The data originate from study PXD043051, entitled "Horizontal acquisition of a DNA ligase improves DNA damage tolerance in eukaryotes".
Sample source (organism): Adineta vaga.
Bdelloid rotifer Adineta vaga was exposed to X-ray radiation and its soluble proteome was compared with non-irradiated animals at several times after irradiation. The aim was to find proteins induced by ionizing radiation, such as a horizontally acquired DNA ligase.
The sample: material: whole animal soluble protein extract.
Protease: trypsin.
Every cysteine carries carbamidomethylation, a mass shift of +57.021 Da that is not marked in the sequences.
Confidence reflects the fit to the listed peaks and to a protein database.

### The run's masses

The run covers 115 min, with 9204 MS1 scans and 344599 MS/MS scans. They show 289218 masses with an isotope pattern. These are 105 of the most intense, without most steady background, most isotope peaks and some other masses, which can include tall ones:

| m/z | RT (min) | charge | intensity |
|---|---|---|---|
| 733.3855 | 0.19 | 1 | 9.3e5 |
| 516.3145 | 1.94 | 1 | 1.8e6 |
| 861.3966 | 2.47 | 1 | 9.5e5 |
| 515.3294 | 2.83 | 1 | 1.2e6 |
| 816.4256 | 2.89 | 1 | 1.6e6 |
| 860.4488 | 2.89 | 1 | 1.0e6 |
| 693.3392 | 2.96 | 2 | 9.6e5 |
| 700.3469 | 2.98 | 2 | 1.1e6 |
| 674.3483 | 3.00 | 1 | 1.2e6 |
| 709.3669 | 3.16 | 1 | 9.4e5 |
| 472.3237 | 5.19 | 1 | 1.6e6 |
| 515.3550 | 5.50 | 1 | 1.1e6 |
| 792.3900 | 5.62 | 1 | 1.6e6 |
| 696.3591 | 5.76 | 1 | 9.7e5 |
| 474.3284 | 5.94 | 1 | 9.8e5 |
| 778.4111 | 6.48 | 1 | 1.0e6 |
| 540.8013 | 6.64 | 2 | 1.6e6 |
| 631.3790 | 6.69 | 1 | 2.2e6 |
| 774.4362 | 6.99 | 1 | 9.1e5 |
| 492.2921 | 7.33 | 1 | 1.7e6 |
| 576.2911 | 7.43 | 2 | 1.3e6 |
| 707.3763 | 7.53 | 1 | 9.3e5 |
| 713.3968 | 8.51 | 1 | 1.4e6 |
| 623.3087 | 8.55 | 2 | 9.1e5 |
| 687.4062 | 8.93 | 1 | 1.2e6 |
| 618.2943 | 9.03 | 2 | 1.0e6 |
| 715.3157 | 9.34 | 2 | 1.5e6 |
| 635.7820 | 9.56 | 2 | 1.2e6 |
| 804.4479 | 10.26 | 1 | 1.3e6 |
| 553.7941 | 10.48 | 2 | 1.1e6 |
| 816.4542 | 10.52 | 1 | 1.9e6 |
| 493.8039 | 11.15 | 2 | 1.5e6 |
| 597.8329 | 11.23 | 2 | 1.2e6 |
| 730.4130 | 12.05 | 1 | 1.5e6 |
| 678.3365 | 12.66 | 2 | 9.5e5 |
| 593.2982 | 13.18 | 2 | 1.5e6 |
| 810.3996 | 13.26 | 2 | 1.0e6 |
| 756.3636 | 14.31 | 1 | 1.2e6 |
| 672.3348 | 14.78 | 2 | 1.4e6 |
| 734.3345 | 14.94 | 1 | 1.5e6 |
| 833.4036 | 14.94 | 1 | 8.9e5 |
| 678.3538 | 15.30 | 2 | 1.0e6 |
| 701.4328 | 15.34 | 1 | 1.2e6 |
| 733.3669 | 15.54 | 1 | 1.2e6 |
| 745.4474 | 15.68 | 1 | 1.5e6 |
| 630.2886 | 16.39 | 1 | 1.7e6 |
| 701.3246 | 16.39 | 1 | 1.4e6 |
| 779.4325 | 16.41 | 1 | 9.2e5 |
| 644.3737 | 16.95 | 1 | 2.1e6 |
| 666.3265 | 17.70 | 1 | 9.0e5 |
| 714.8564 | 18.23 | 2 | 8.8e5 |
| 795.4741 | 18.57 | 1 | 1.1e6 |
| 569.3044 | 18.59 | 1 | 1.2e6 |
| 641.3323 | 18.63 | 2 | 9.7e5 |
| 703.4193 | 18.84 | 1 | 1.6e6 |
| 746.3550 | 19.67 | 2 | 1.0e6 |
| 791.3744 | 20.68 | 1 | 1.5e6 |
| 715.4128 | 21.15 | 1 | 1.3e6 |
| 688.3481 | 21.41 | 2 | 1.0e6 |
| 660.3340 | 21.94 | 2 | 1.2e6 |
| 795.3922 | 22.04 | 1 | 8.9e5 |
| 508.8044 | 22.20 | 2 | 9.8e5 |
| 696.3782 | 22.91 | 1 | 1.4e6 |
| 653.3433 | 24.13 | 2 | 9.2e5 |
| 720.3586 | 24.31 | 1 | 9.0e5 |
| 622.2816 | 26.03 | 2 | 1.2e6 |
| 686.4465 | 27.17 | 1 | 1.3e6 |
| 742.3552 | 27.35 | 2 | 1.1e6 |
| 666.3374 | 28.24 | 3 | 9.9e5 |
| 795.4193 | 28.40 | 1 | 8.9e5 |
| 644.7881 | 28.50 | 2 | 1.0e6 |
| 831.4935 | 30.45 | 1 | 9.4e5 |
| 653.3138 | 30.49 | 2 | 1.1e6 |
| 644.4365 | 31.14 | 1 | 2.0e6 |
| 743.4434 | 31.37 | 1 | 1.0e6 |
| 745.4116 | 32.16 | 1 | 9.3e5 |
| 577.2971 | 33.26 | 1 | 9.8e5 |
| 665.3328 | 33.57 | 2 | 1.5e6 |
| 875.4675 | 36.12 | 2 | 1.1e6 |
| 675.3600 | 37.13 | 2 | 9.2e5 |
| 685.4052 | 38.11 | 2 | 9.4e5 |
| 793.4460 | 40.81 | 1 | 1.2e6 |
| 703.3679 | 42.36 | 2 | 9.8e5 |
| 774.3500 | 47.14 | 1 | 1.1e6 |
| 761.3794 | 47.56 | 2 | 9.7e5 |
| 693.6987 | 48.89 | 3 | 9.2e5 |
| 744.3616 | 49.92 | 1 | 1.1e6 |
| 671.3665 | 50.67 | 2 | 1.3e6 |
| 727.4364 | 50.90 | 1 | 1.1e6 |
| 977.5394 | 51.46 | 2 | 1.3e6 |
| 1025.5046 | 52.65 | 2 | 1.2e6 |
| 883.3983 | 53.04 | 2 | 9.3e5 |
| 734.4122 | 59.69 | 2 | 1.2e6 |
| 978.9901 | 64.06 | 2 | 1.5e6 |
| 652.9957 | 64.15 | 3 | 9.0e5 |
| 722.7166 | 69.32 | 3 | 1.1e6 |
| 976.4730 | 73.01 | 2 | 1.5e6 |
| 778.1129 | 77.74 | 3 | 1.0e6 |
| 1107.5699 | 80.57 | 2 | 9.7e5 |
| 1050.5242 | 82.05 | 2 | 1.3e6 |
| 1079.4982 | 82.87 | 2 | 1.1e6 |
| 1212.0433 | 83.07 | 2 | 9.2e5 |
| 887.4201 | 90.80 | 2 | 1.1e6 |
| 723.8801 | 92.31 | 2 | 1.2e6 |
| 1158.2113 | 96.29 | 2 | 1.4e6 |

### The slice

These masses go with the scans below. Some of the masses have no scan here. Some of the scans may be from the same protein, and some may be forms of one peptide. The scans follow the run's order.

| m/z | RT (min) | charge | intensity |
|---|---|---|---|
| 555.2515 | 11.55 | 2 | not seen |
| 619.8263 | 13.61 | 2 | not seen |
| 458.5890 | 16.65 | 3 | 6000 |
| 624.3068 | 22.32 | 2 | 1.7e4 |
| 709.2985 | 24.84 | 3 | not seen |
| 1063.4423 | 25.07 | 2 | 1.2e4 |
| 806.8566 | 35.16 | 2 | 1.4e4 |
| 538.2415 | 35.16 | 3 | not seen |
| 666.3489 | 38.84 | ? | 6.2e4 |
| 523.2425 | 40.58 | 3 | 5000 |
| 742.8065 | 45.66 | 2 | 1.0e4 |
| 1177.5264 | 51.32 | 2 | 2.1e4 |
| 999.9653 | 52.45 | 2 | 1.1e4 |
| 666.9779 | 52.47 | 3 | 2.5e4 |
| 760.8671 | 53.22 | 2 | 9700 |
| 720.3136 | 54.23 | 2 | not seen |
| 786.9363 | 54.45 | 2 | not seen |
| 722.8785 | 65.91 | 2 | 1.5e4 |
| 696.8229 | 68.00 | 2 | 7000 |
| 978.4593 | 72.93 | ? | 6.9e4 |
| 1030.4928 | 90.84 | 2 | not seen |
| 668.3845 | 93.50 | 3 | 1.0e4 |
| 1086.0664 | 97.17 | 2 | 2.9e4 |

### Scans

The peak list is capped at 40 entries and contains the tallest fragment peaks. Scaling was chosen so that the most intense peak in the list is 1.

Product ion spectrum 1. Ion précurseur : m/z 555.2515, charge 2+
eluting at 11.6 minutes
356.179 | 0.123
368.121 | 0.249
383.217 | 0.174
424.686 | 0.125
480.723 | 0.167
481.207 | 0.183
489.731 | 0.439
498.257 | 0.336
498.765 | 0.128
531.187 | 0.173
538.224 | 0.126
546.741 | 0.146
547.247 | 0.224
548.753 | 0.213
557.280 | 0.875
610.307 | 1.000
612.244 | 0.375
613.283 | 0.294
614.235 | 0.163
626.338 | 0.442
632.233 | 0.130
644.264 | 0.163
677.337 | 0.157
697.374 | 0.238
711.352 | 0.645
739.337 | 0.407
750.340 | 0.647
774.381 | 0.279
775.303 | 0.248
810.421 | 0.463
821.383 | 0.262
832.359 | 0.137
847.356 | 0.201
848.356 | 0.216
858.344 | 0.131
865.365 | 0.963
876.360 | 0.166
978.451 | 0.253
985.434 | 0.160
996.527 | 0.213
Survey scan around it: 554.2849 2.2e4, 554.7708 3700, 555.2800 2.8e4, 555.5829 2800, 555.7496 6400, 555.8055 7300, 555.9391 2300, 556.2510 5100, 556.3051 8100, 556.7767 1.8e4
Peak assignments:
y7	865.365
y6	750.340
y8++	489.731
b5	612.244
y4	498.257
y5	613.283
y8	978.451
int(DHD)	368.121
b6	775.303
a7	848.356
y7-H2O	847.356
int(LDHD)	481.207
int(DHDY)	531.187
y8-H2O++	480.723
b7	876.360
precursor-NH3++	546.741
b7-H2O	858.344
Best hit: MLDHDYTSK, probability 99%
From: DNA topoisomerase I (EDS130_LOCUS2119, A0A813PXP5, Adineta ricciae)
Probable second peptide in the scan: ISVVTPSHNR (2+), giving y5 610.307, y6 711.352, y7 810.421, y9 996.527

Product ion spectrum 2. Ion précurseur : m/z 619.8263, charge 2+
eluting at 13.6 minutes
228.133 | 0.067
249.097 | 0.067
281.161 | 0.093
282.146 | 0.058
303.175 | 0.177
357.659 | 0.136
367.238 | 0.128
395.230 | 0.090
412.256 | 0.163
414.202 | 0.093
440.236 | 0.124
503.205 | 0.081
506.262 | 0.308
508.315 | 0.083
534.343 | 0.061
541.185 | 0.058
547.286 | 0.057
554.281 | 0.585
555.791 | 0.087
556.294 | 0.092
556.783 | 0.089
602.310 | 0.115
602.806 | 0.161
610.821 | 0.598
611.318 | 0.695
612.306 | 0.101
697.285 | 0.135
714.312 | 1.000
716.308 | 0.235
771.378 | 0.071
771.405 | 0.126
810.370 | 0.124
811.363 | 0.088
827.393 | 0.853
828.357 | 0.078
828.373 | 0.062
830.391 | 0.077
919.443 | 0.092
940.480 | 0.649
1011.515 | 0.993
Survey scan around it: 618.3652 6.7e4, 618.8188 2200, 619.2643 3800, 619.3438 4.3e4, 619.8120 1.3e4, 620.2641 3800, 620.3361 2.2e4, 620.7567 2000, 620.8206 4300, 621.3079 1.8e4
Peak assignments:
y5	714.312
y8	1011.515
y6	827.393
precursor-NH3++	611.318
y7	940.480
precursor-H2O++	610.821
y4	554.281
y8++	506.262
y2	303.175
b4	412.256
y5++	357.659
y5-NH3	697.285
y3	440.236
y6-NH3	810.370
y6++	414.202
b3-H2O	281.161
y9++ isotope	556.294
b8-NH3	919.443
b4-NH3	395.230
y9++	555.791
b5-NH3	508.315
b2	228.133
b3-NH3	282.146
y9-NH3++	547.286
Best hit: QVALLCNHQR, probability 99%
From: DNA topoisomerase I (EDS130_LOCUS2119, A0A813PXP5, Adineta ricciae)

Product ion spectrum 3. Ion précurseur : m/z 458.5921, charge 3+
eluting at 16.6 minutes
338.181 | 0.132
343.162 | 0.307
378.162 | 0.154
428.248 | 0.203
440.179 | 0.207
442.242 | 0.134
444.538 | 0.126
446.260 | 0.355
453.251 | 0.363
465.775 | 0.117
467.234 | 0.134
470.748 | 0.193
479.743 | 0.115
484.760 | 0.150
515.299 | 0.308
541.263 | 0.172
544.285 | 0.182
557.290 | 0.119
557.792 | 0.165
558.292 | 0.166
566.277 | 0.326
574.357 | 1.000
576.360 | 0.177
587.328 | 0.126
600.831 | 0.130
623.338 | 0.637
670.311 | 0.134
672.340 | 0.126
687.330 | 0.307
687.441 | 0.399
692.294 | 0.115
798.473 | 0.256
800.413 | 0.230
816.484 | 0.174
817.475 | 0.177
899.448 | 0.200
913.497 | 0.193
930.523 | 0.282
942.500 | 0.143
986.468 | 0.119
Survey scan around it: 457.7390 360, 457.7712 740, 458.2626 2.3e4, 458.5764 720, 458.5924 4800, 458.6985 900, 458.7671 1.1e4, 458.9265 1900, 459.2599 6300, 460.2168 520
Peak assignments:
y5	574.357
y11++	623.338
y6	687.441
y4	446.260
y9++	515.299
int(EVN)	343.162
b6	687.330
y8	930.523
y7-H2O	798.473
b7	800.413
y4-H2O	428.248
y8-NH3	913.497
y7	816.484
b5-NH3	541.263
b5	558.292
b10++	557.792
b9-NH3++	484.760
b6-NH3	670.311
y8++	465.775
Best hit: KSEVNELKGELK, probability 99%
From: DNA topoisomerase I (EDS130_LOCUS2119, A0A813PXP5, Adineta ricciae)

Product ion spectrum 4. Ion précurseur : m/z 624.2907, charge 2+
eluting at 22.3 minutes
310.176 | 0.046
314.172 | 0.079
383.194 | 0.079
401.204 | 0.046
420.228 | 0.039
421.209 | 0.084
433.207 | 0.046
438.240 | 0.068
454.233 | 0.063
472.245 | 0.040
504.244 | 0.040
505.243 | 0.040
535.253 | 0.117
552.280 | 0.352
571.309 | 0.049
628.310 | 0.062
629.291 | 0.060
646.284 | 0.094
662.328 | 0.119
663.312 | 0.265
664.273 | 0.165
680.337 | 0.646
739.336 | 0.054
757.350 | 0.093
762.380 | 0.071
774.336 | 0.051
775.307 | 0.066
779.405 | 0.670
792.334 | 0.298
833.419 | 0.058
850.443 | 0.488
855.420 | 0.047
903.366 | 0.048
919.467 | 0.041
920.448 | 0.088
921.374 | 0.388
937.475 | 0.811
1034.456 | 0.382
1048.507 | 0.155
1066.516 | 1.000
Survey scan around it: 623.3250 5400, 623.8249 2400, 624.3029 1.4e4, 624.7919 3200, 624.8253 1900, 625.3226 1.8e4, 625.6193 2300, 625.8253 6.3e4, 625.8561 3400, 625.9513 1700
Peak assignments:
y7	921.374
y8	1034.456
y6	792.334
y5	664.273
b4-H2O	438.240
y6-NH3	775.307
y7-H2O	903.366
b3-NH3	310.176
y3	433.207
y4	504.244
Best hit: NVLEQCAEER, probability 99%
From: K Homology domain-containing protein (EDS130_LOCUS36425, A0A815LPA8, Adineta ricciae)

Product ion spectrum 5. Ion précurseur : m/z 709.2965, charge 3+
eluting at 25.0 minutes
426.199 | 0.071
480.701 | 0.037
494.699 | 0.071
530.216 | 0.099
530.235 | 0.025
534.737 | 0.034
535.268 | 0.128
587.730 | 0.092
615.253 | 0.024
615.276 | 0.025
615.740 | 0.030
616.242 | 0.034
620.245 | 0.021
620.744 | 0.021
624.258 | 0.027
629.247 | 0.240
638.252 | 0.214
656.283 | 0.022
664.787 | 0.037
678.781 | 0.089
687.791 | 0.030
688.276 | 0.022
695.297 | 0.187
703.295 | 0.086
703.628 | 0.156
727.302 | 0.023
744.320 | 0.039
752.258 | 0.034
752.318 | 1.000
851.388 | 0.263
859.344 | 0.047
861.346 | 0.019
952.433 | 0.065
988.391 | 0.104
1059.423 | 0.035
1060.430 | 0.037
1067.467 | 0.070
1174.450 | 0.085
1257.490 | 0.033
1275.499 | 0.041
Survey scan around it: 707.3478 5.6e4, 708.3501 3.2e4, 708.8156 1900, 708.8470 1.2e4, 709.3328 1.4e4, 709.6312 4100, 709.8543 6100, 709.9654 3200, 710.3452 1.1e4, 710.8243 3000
Peak assignments:
y6	752.318
y7	851.388
b12-H2O++	629.247
b12++	638.252
y5	695.297
precursor-NH3+++	703.628
y4	535.268
b9	988.391
b10++	530.216
b11++	587.730
b13-H2O++	678.781
precursor-H2O+++	703.295
b11	1174.450
b9++	494.699
y7++	426.199
y9	1067.467
y8	952.433
b8	859.344
b12	1275.499
b7	744.320
b10 isotope	1060.430
b10	1059.423
b12-H2O	1257.490
b13++	687.791
b6	615.276
Best hit: AGNEKDEDEADTVGCCSLR, probability 99%
From: DNA topoisomerase I (EDS130_LOCUS2119, A0A813PXP5, Adineta ricciae)

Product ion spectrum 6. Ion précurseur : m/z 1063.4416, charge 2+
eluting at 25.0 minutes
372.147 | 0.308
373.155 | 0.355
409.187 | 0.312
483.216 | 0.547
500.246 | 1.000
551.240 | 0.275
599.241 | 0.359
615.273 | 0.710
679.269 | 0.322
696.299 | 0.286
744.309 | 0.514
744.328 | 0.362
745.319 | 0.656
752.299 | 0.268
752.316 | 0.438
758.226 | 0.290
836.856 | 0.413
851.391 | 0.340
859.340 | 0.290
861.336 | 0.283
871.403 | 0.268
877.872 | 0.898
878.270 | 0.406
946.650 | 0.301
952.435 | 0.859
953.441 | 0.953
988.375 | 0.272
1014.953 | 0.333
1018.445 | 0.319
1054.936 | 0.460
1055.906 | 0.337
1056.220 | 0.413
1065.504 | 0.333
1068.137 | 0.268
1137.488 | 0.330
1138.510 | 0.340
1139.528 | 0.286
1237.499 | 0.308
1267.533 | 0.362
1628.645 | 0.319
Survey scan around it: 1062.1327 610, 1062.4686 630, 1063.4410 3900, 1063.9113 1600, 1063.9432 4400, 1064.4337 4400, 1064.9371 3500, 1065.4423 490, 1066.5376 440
Same neutral mass as scan 5, in a different charge state and at about the same time. Recurring here: scan 5's b6, b7, b8, b9, y6, y7 and y8.
Peak assignments:
b5	500.246
y8 isotope	953.441
y15++	877.872
y8	952.435
b6	615.273
b5-NH3	483.216
b7	744.309
precursor-NH3++	1054.936
y6	752.316
y11	1267.533
y7	851.391
y10	1138.510
b13-NH3++	679.269
b4	372.147
b8	859.340
b9	988.375
Best hit: AGNEKDEDEADTVGCCSLR, probability 99%
From: DNA topoisomerase I (EDS130_LOCUS2119, A0A813PXP5, Adineta ricciae)

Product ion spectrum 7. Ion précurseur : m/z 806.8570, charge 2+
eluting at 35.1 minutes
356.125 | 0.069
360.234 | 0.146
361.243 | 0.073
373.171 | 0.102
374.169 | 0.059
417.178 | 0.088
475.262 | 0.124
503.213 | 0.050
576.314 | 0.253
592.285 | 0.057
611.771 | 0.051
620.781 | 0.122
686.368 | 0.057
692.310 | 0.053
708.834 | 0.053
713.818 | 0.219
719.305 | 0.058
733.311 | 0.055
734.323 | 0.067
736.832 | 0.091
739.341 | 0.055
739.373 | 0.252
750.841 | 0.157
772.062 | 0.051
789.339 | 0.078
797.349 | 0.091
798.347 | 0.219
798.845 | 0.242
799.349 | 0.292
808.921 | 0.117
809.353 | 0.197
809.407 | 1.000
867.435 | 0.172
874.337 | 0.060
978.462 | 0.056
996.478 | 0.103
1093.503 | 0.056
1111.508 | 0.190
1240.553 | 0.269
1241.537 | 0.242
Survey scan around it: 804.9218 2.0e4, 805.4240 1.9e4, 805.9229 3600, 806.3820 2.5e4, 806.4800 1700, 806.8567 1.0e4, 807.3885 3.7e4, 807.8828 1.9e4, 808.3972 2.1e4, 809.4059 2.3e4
Peak assignments:
precursor-NH3++ 2nd isotope	799.349
y10	1240.553
y5	576.314
y6	739.373
precursor-NH3++ isotope	798.845
y11++	713.818
precursor-NH3++	798.347
y9	1111.508
y7	867.435
y3	360.234
y4	475.262
y10++	620.781
y8	996.478
b2	373.171
b6	874.337
y9-H2O	1093.503
y8-H2O	978.462
y10-H2O++	611.771
Best hit: WWEDEQYTDGRK, probability 99%
From: DNA topoisomerase I (EDS130_LOCUS2119, A0A813PXP5, Adineta ricciae)

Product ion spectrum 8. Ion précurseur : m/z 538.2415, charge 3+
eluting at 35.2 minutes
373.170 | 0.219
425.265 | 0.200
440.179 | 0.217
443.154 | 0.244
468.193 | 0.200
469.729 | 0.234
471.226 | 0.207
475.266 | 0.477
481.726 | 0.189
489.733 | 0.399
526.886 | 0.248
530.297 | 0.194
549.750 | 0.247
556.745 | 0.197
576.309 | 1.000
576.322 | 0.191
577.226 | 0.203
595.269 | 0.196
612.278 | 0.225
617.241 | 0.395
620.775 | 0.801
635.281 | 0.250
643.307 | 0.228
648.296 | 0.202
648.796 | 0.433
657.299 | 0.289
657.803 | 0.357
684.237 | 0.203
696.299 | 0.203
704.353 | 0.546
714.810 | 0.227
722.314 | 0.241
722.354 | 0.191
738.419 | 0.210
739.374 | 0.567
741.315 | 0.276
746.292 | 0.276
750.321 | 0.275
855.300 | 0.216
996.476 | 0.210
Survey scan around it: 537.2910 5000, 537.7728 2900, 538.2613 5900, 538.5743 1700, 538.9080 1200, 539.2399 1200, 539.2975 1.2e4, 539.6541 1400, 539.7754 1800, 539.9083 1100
Same neutral mass as scan 7, in a different charge state and at about the same time. The peaks in common include that scan's b2, y4, y5, y6, y8 and y10++.
Peak assignments:
y5	576.309
y10++	620.775
y6	739.374
y4	475.266
y8-H2O++	489.733
b4	617.241
b5	746.292
b2	373.170
y8	996.476
y6-NH3	722.354
Best hit: WWEDEQYTDGRK, probability 99%
From: DNA topoisomerase I (EDS130_LOCUS2119, A0A813PXP5, Adineta ricciae)

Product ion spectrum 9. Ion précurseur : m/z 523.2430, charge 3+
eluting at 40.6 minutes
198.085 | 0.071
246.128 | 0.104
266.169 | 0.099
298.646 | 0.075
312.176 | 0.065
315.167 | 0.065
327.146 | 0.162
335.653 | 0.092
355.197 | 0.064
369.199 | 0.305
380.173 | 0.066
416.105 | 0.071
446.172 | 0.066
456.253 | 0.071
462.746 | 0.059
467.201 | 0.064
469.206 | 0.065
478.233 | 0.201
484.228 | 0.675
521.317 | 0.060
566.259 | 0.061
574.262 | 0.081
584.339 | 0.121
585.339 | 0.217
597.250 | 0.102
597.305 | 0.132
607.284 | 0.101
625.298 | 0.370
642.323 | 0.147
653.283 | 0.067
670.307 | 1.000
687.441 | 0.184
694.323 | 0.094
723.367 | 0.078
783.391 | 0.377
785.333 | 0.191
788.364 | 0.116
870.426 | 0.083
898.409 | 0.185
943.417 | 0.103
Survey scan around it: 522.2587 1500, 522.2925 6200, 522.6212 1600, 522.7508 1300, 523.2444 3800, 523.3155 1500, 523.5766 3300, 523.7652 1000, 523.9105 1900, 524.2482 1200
Peak assignments:
y5	670.307
y4	484.228
y6	783.391
b5	625.298
y3	369.199
b4	478.233
b6	785.333
b7	898.409
y5-NH3++	327.146
a5	597.305
y7	943.417
b5-H2O	607.284
y5++	335.653
y9++	574.262
y5-NH3	653.283
y2	312.176
y4-NH3	467.201
Best hit: KEYGFCLWDGHR, probability 99%
From: DNA topoisomerase I (EDS130_LOCUS2119, A0A813PXP5, Adineta ricciae)

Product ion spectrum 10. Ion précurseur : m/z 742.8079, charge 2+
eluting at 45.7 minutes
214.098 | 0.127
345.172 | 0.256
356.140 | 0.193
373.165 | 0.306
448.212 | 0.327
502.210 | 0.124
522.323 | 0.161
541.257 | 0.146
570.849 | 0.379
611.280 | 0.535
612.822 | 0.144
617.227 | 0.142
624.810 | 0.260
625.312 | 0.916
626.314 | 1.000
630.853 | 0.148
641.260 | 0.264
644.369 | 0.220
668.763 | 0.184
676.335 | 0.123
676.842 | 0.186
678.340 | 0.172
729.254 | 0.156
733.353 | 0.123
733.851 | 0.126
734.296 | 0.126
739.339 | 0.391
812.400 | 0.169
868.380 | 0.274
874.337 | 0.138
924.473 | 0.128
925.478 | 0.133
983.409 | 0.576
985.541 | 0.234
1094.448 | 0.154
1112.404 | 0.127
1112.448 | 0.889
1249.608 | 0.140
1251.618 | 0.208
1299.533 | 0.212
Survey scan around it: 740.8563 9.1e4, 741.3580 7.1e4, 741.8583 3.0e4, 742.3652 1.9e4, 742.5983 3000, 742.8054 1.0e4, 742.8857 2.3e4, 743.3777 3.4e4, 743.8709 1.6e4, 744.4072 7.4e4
Compared with scan 7, this peptide measures about 128.10 Da lighter. The peaks in common include scan 7's b2 and b6. Shifted by that mass: scan 7's y5 to 448.212 (y4 here), y6 to 611.280 (y5 here), y7 to 739.339 (y6 here), y8 to 868.380 (y7 here), y9 to 983.409 (y8 here).
Peak assignments:
y9	1112.448
y8	983.409
y5	611.280
y6	739.339
y4	448.212
b2	373.165
y7	868.380
y10-NH3++	641.260
a2	345.172
y9-H2O	1094.448
b6	874.337
precursor-NH3++	734.296
b3	502.210
Best hit: WWEDEQYTDGR, probability 99%
From: DNA topoisomerase I (EDS130_LOCUS2119, A0A813PXP5, Adineta ricciae)

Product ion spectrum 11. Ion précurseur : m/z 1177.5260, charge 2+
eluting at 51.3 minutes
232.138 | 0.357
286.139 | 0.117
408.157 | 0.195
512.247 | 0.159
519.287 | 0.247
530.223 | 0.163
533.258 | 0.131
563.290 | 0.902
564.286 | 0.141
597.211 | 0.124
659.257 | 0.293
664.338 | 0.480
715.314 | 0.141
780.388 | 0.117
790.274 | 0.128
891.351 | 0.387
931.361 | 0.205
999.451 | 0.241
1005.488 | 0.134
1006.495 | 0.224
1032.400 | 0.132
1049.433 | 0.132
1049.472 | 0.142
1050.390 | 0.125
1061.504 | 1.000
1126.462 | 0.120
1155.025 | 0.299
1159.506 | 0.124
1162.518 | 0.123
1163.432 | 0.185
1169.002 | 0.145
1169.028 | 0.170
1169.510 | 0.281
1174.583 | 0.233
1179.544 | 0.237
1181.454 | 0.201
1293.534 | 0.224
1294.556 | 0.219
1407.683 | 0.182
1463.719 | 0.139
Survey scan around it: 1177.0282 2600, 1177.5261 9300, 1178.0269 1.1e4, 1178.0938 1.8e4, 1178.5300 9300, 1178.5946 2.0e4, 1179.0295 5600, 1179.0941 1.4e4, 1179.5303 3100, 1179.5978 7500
Peak assignments: no assignments
Best hit: no peptide assigned

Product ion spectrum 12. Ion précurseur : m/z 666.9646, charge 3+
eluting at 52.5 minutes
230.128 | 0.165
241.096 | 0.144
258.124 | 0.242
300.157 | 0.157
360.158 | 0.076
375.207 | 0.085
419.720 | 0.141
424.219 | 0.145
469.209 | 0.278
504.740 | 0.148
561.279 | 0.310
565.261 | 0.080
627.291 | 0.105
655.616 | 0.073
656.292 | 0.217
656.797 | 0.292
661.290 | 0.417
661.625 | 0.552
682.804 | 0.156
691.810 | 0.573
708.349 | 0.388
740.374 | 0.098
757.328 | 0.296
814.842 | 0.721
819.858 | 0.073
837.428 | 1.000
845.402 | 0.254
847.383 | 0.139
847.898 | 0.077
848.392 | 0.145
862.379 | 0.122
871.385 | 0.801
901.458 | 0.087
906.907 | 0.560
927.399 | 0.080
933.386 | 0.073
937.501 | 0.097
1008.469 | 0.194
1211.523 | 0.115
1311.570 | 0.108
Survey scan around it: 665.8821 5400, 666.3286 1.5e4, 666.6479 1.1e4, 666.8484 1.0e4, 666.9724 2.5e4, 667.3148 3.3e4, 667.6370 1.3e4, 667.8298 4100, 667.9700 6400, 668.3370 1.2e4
Peak assignments:
y14++	871.385
y13++	814.842
y15++	906.907
precursor-NH3+++ isotope	661.625
precursor-NH3+++	661.290
y5	708.349
y4	561.279
y12++	757.328
y6	845.402
b2	258.124
y7	1008.469
a2	230.128
int(AID)	300.157
y7++	504.740
y3	424.219
y14-H2O++	862.379
Best hit: WAIDM[Oxidation]ATADYHFHNYK, probability 99%
From: DNA topoisomerase I (EDS130_LOCUS2119, A0A813PXP5, Adineta ricciae)

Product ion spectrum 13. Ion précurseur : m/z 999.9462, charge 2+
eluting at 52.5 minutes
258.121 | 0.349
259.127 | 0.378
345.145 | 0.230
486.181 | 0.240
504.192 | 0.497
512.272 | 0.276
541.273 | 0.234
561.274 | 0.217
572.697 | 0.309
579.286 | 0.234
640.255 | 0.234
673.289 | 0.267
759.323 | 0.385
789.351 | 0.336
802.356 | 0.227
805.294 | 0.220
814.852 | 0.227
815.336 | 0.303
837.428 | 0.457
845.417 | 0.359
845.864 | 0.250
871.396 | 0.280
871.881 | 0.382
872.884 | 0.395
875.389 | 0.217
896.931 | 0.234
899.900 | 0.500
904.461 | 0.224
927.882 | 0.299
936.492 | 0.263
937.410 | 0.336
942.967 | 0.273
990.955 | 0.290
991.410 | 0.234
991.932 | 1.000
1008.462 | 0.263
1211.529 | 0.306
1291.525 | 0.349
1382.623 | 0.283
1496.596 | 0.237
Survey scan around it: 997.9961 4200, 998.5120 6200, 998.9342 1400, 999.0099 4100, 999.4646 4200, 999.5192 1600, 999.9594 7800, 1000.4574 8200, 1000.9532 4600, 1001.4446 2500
Same neutral mass as scan 12, in a different charge state and at about the same time. Shared peaks include scan 12's b2, y4, y6, y7, y13++ and y14++.
Peak assignments:
y6	845.417
b2	258.121
b11	1291.525
precursor-H2O++	990.955
y14++	871.396
y7	1008.462
y12-NH3	1496.596
b9	991.410
y13++	814.852
y4	561.274
Best hit: WAIDM[Oxidation]ATADYHFHNYK, probability 90%
From: DNA topoisomerase I (EDS130_LOCUS2119, A0A813PXP5, Adineta ricciae)

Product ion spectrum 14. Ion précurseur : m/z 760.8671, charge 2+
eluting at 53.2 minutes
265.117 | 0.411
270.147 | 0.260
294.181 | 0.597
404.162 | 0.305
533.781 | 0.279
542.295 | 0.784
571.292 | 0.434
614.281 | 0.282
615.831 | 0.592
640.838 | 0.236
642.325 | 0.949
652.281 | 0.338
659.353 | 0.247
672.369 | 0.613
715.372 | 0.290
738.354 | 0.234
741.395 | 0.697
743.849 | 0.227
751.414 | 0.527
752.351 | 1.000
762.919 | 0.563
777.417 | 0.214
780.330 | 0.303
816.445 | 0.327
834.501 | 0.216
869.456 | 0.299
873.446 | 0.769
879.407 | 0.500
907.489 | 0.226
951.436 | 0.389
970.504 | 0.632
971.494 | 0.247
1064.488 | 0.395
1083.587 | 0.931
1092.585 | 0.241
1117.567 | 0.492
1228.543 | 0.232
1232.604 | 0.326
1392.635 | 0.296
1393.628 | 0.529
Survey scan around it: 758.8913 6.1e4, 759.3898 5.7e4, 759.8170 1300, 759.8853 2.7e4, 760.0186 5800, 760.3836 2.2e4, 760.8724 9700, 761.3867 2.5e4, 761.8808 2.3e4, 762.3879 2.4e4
Peak assignments:
precursor-NH3++	752.351
y5	642.325
y6	741.395
y8	970.504
y2	294.181
b7	879.407
y9	1117.567
y4	571.292
b9	1064.488
b5	652.281
y10	1232.604
b3	404.162
b6	780.330
y7	869.456
y11	1392.635
b10++	614.281
Best hit: KCDFTQVANYFK, probability 99%
From: DNA topoisomerase I (EDS130_LOCUS2119, A0A813PXP5, Adineta ricciae)

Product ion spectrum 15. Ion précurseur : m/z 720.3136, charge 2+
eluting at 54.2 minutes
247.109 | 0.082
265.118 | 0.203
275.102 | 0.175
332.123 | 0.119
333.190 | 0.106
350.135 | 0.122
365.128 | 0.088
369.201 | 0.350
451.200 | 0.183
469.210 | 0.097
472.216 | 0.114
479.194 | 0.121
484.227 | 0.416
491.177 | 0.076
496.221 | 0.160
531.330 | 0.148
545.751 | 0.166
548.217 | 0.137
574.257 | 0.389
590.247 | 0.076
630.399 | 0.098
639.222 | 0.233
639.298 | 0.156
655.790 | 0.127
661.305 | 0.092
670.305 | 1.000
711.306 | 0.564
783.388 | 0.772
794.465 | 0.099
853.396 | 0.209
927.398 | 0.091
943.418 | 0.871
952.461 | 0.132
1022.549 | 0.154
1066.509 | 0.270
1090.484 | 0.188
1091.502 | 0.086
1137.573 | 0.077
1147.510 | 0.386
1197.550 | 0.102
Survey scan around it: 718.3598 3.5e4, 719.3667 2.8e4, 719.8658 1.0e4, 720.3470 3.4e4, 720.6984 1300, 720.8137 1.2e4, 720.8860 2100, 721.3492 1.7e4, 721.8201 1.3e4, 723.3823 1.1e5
Compared with scan 9, the neutral mass is about 128.09 Da lighter. Recurring here: that scan's y3, y4, y5, y6, y7 and y9++. Moved by the same mass: scan 9's b4 to 350.135 (b3 here).
Peak assignments:
y5	670.305
y7	943.418
y6	783.388
precursor-H2O++	711.306
y4	484.227
y9++	574.257
y9	1147.510
y3	369.201
b5-H2O	639.222
a2	265.118
y8	1090.484
b2-H2O	275.102
y8++	545.751
y10++	655.790
b3	350.135
b4-H2O	479.194
b3-H2O	332.123
y7++	472.216
int(GFC)	365.128
Best hit: EYGFCLWDGHR, probability 99%
From: DNA topoisomerase I (EDS130_LOCUS2119, A0A813PXP5, Adineta ricciae)

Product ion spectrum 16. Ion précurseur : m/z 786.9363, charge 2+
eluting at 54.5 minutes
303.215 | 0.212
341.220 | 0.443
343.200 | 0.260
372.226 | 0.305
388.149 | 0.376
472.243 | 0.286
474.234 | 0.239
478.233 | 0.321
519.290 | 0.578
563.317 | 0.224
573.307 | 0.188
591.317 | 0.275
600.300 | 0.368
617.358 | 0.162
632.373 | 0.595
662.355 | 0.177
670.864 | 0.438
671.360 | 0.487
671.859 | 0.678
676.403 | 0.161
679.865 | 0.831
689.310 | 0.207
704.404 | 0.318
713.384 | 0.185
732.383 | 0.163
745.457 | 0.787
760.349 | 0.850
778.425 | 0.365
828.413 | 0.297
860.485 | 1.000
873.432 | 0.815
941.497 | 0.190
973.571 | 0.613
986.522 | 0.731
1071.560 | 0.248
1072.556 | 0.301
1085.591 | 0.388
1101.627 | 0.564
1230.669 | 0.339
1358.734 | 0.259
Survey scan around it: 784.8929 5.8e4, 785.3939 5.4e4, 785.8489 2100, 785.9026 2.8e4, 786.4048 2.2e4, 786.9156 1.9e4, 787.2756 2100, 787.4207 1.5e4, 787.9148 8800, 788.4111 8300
Peak assignments:
y7	860.485
y11++	679.865
y6	745.457
y11-NH3++ isotope	671.859
y8	973.571
y5	632.373
y4	519.290
y9	1101.627
y11-NH3++	671.360
y11-H2O++	670.864
b5	600.300
precursor-NH3++	778.425
y10	1230.669
b7	828.413
b4	472.243
b3	343.200
y11	1358.734
y2	303.215
b8	941.497
b6	713.384
Best hit: TLQEQLDLLTDRK, probability 99%
From: DNA topoisomerase I (EDS130_LOCUS2119, A0A813PXP5, Adineta ricciae)

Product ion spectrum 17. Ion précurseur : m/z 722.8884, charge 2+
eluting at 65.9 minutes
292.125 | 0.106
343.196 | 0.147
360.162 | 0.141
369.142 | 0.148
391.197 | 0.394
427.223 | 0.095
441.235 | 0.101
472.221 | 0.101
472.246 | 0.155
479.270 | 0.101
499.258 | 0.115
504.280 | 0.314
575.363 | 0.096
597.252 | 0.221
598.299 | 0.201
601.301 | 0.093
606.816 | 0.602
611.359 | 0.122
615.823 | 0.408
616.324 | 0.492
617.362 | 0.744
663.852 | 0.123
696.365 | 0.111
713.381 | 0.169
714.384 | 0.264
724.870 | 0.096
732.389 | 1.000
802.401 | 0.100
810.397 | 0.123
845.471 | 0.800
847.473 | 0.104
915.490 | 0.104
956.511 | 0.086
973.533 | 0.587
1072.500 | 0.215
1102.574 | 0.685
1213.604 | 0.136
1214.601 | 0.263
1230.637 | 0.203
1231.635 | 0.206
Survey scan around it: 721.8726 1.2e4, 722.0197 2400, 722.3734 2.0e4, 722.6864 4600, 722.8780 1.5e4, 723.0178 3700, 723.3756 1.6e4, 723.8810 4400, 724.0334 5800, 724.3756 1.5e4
Relative to scan 16, this peptide measures about 128.10 Da lighter. Recurring here: that scan's b3, b4 and b6. Shifted by that mass: that scan's y4 to 391.197 (y3 here), y5 to 504.280 (y4 here), y6 to 617.362 (y5 here), y7 to 732.389 (y6 here), y8 to 845.471 (y7 here).
Peak assignments:
y6	732.389
y7	845.471
y5	617.362
y9	1102.574
y10-H2O++	606.816
y8	973.533
y10++ isotope	616.324
y10++	615.823
y3	391.197
y4	504.280
precursor-NH3++	714.384
y10 isotope	1231.635
y10	1230.637
b6	713.381
b4	472.246
b3	343.196
y10-NH3	1213.604
y11-NH3++	663.852
b7-H2O	810.397
b6-NH3	696.365
y8-NH3	956.511
Best hit: TLQEQLDLLTDR, probability 99%
From: DNA topoisomerase I (EDS130_LOCUS2119, A0A813PXP5, Adineta ricciae)

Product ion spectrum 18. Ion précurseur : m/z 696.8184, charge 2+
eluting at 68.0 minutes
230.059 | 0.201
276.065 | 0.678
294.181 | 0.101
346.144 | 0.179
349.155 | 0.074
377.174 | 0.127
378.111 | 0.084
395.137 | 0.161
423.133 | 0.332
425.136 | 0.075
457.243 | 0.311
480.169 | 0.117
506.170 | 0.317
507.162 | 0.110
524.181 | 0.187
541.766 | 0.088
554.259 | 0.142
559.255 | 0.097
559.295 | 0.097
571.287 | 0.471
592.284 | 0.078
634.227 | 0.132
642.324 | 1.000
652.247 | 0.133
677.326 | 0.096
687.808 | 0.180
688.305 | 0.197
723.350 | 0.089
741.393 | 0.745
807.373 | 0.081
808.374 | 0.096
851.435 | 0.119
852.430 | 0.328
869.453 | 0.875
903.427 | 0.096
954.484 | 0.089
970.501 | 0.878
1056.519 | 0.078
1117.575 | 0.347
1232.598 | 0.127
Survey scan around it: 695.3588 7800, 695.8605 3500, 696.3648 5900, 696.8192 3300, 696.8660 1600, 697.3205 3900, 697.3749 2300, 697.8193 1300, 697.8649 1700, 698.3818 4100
Compared with scan 14, the neutral mass is about 128.10 Da lighter. Recurring here: scan 14's y2, y4, y5, y6, y7, y8, y9 and y10. Moved by the same mass: that scan's b3 to 276.065 (b2 here), b5 to 524.181 (b4 here).
Peak assignments:
y5	642.324
y8	970.501
y7	869.453
y6	741.393
b2	276.065
y4	571.287
y9	1117.575
b3	423.133
y7-NH3	852.430
b4-H2O	506.170
y3	457.243
precursor-NH3++	688.305
b4	524.181
precursor-H2O++	687.808
a3	395.137
y4-NH3	554.259
b5-H2O	634.227
y10	1232.598
y2	294.181
Best hit: CDFTQVANYFK, probability 99%
From: DNA topoisomerase I (EDS130_LOCUS2119, A0A813PXP5, Adineta ricciae)

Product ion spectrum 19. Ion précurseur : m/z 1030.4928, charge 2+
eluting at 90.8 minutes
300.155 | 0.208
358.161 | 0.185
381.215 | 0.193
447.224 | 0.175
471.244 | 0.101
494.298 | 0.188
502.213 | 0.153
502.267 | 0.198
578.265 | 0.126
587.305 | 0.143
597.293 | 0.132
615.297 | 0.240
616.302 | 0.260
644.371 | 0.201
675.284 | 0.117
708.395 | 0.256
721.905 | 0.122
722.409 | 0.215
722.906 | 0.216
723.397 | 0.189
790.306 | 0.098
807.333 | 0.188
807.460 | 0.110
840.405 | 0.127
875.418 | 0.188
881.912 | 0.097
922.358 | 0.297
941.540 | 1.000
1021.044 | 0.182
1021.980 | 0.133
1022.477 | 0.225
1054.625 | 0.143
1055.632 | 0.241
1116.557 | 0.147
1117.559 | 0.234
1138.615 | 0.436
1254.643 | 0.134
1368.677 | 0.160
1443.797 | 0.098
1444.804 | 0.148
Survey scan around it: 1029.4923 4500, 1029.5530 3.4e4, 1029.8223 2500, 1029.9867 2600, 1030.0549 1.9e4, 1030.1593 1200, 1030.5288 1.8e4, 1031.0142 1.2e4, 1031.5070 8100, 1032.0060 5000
Peak assignments:
y10	1138.615
b8	922.358
y6	708.395
precursor-NH3++ isotope	1022.477
b3	300.155
y3	381.215
y4	494.298
b7	807.333
b4	447.224
y12	1368.677
precursor-NH3++	1021.980
b5	578.265
b6-NH3	675.284
y7	807.460
b7-NH3	790.306
Best hit: GLEFMNDDPSFVDVLYAK, probability 99%
From: K Homology domain-containing protein (EDS130_LOCUS36425, A0A815LPA8, Adineta ricciae)
Probable second peptide in the scan: LDEIGSPQYLPSIQDILR (2+), giving b3 358.161, b4 471.244, b6 615.297, y5 644.371, b8 840.405, y8 941.540, y9 1054.625, b10 1116.557

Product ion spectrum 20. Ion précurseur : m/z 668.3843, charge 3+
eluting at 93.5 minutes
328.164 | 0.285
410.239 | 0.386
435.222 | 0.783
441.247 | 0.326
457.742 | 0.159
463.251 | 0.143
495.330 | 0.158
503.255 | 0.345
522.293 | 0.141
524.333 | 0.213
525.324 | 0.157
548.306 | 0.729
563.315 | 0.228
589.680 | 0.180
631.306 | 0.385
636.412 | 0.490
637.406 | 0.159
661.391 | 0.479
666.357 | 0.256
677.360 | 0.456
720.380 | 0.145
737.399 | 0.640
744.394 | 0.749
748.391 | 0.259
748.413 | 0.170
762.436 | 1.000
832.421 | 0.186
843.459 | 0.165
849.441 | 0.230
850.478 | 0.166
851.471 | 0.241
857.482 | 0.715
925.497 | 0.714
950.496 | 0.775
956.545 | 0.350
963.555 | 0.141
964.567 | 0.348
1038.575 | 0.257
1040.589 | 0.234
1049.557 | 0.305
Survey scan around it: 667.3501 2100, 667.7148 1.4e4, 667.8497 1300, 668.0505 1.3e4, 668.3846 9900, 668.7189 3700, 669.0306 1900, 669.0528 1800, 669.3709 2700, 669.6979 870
Peak assignments: no assignments
Best hit: unassigned
A peptide near this m/z would explain some peaks: IPEYLQIVVTTANSLSTR (3+), giving y5 563.315, y6 677.360, b6 744.394, y7 748.391, y8 849.441, b7 857.482, y9 950.496, b8 956.545, y10 1049.557

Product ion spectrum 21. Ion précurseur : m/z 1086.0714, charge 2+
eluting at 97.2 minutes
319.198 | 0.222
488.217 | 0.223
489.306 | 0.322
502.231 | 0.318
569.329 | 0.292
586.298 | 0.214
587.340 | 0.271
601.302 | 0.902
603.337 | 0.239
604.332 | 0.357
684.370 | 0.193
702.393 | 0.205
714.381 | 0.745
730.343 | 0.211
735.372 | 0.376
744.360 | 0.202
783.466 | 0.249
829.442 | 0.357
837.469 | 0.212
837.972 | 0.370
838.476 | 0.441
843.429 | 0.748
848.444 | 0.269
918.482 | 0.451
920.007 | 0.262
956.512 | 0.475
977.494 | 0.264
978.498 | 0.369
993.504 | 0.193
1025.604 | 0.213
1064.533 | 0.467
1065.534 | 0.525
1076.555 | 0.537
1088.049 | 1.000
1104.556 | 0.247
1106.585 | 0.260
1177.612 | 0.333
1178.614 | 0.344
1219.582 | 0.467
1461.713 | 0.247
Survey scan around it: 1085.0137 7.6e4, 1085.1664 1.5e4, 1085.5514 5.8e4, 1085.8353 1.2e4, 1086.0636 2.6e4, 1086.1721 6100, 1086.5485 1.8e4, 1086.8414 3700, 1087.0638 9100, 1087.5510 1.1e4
Peak assignments:
precursor-NH3++	1076.555
y10 isotope	1065.534
y10	1064.533
y7	735.372
y9 isotope	978.498
y6	604.332
b8	829.442
y11 isotope	1178.614
y11	1177.612
y5	489.306
b6-H2O	569.329
b6	587.340
y9	977.494
y3	319.198
Best hit: LTTASLNQYLSELMDGLTAK at M+2, probability 45%; alternatively LTTTGLNQYLSELMDGLTAK at M+2, probability 45%; alternatively LTTASLN[Deamidated]QYLSELMDGLTAK at M+1, probability 5%
From: DNA topoisomerase I (EDS130_LOCUS2119, A0A813PXP5, Adineta ricciae), if the peptide is right

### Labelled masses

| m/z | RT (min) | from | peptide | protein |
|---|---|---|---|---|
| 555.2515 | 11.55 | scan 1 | MLDHDYTSK | DNA topoisomerase I (A0A813PXP5) |
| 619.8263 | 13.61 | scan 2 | QVALLCNHQR | DNA topoisomerase I (A0A813PXP5) |
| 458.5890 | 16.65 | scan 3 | KSEVNELKGELK | DNA topoisomerase I (A0A813PXP5) |
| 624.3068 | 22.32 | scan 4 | NVLEQCAEER | K Homology domain-containing protein (A0A815LPA8) |
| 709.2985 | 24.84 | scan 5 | AGNEKDEDEADTVGCCSLR | DNA topoisomerase I (A0A813PXP5) |
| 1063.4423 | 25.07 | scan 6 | AGNEKDEDEADTVGCCSLR | DNA topoisomerase I (A0A813PXP5) |
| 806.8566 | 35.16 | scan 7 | WWEDEQYTDGRK | DNA topoisomerase I (A0A813PXP5) |
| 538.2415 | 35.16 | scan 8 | WWEDEQYTDGRK | DNA topoisomerase I (A0A813PXP5) |
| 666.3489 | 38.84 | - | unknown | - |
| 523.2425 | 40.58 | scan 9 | KEYGFCLWDGHR | DNA topoisomerase I (A0A813PXP5) |
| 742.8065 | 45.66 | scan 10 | WWEDEQYTDGR | DNA topoisomerase I (A0A813PXP5) |
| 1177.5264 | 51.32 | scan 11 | unknown | - |
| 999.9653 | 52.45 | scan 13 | WAIDM[Oxidation]ATADYHFHNYK | DNA topoisomerase I (A0A813PXP5) |
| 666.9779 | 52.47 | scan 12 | WAIDM[Oxidation]ATADYHFHNYK | DNA topoisomerase I (A0A813PXP5) |
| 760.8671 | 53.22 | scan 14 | KCDFTQVANYFK | DNA topoisomerase I (A0A813PXP5) |
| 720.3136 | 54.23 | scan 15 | EYGFCLWDGHR | DNA topoisomerase I (A0A813PXP5) |
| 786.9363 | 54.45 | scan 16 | TLQEQLDLLTDRK | DNA topoisomerase I (A0A813PXP5) |
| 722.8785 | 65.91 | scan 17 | TLQEQLDLLTDR | DNA topoisomerase I (A0A813PXP5) |
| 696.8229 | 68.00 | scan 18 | CDFTQVANYFK | DNA topoisomerase I (A0A813PXP5) |
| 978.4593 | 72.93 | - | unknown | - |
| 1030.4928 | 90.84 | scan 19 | GLEFMNDDPSFVDVLYAK | K Homology domain-containing protein (A0A815LPA8) |
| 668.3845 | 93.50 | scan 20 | unknown | - |
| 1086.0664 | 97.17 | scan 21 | LTTASLNQYLSELMDGLTAK at M+2 (only a guess) | DNA topoisomerase I (A0A813PXP5), if the peptide is right |

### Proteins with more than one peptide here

- Scans 1, 2, 3, 5, 6, 7, 8, 9, 10, 12, 13, 14, 15, 16, 17 and 18: 13 peptides of DNA topoisomerase I (EDS130_LOCUS2119, A0A813PXP5, Adineta ricciae). These scans cover residues 275-286, 333-341, 369-380, 406-417, 559-577, 667-679, 695-704, 725-736 and 824-839 of its 872 residues. Scan 21 may belong here too.
- Scans 4 and 19: 2 peptides of K Homology domain-containing protein (EDS130_LOCUS36425, A0A815LPA8, Adineta ricciae). These scans cover residues 216-225 and 285-302 of its 424 residues.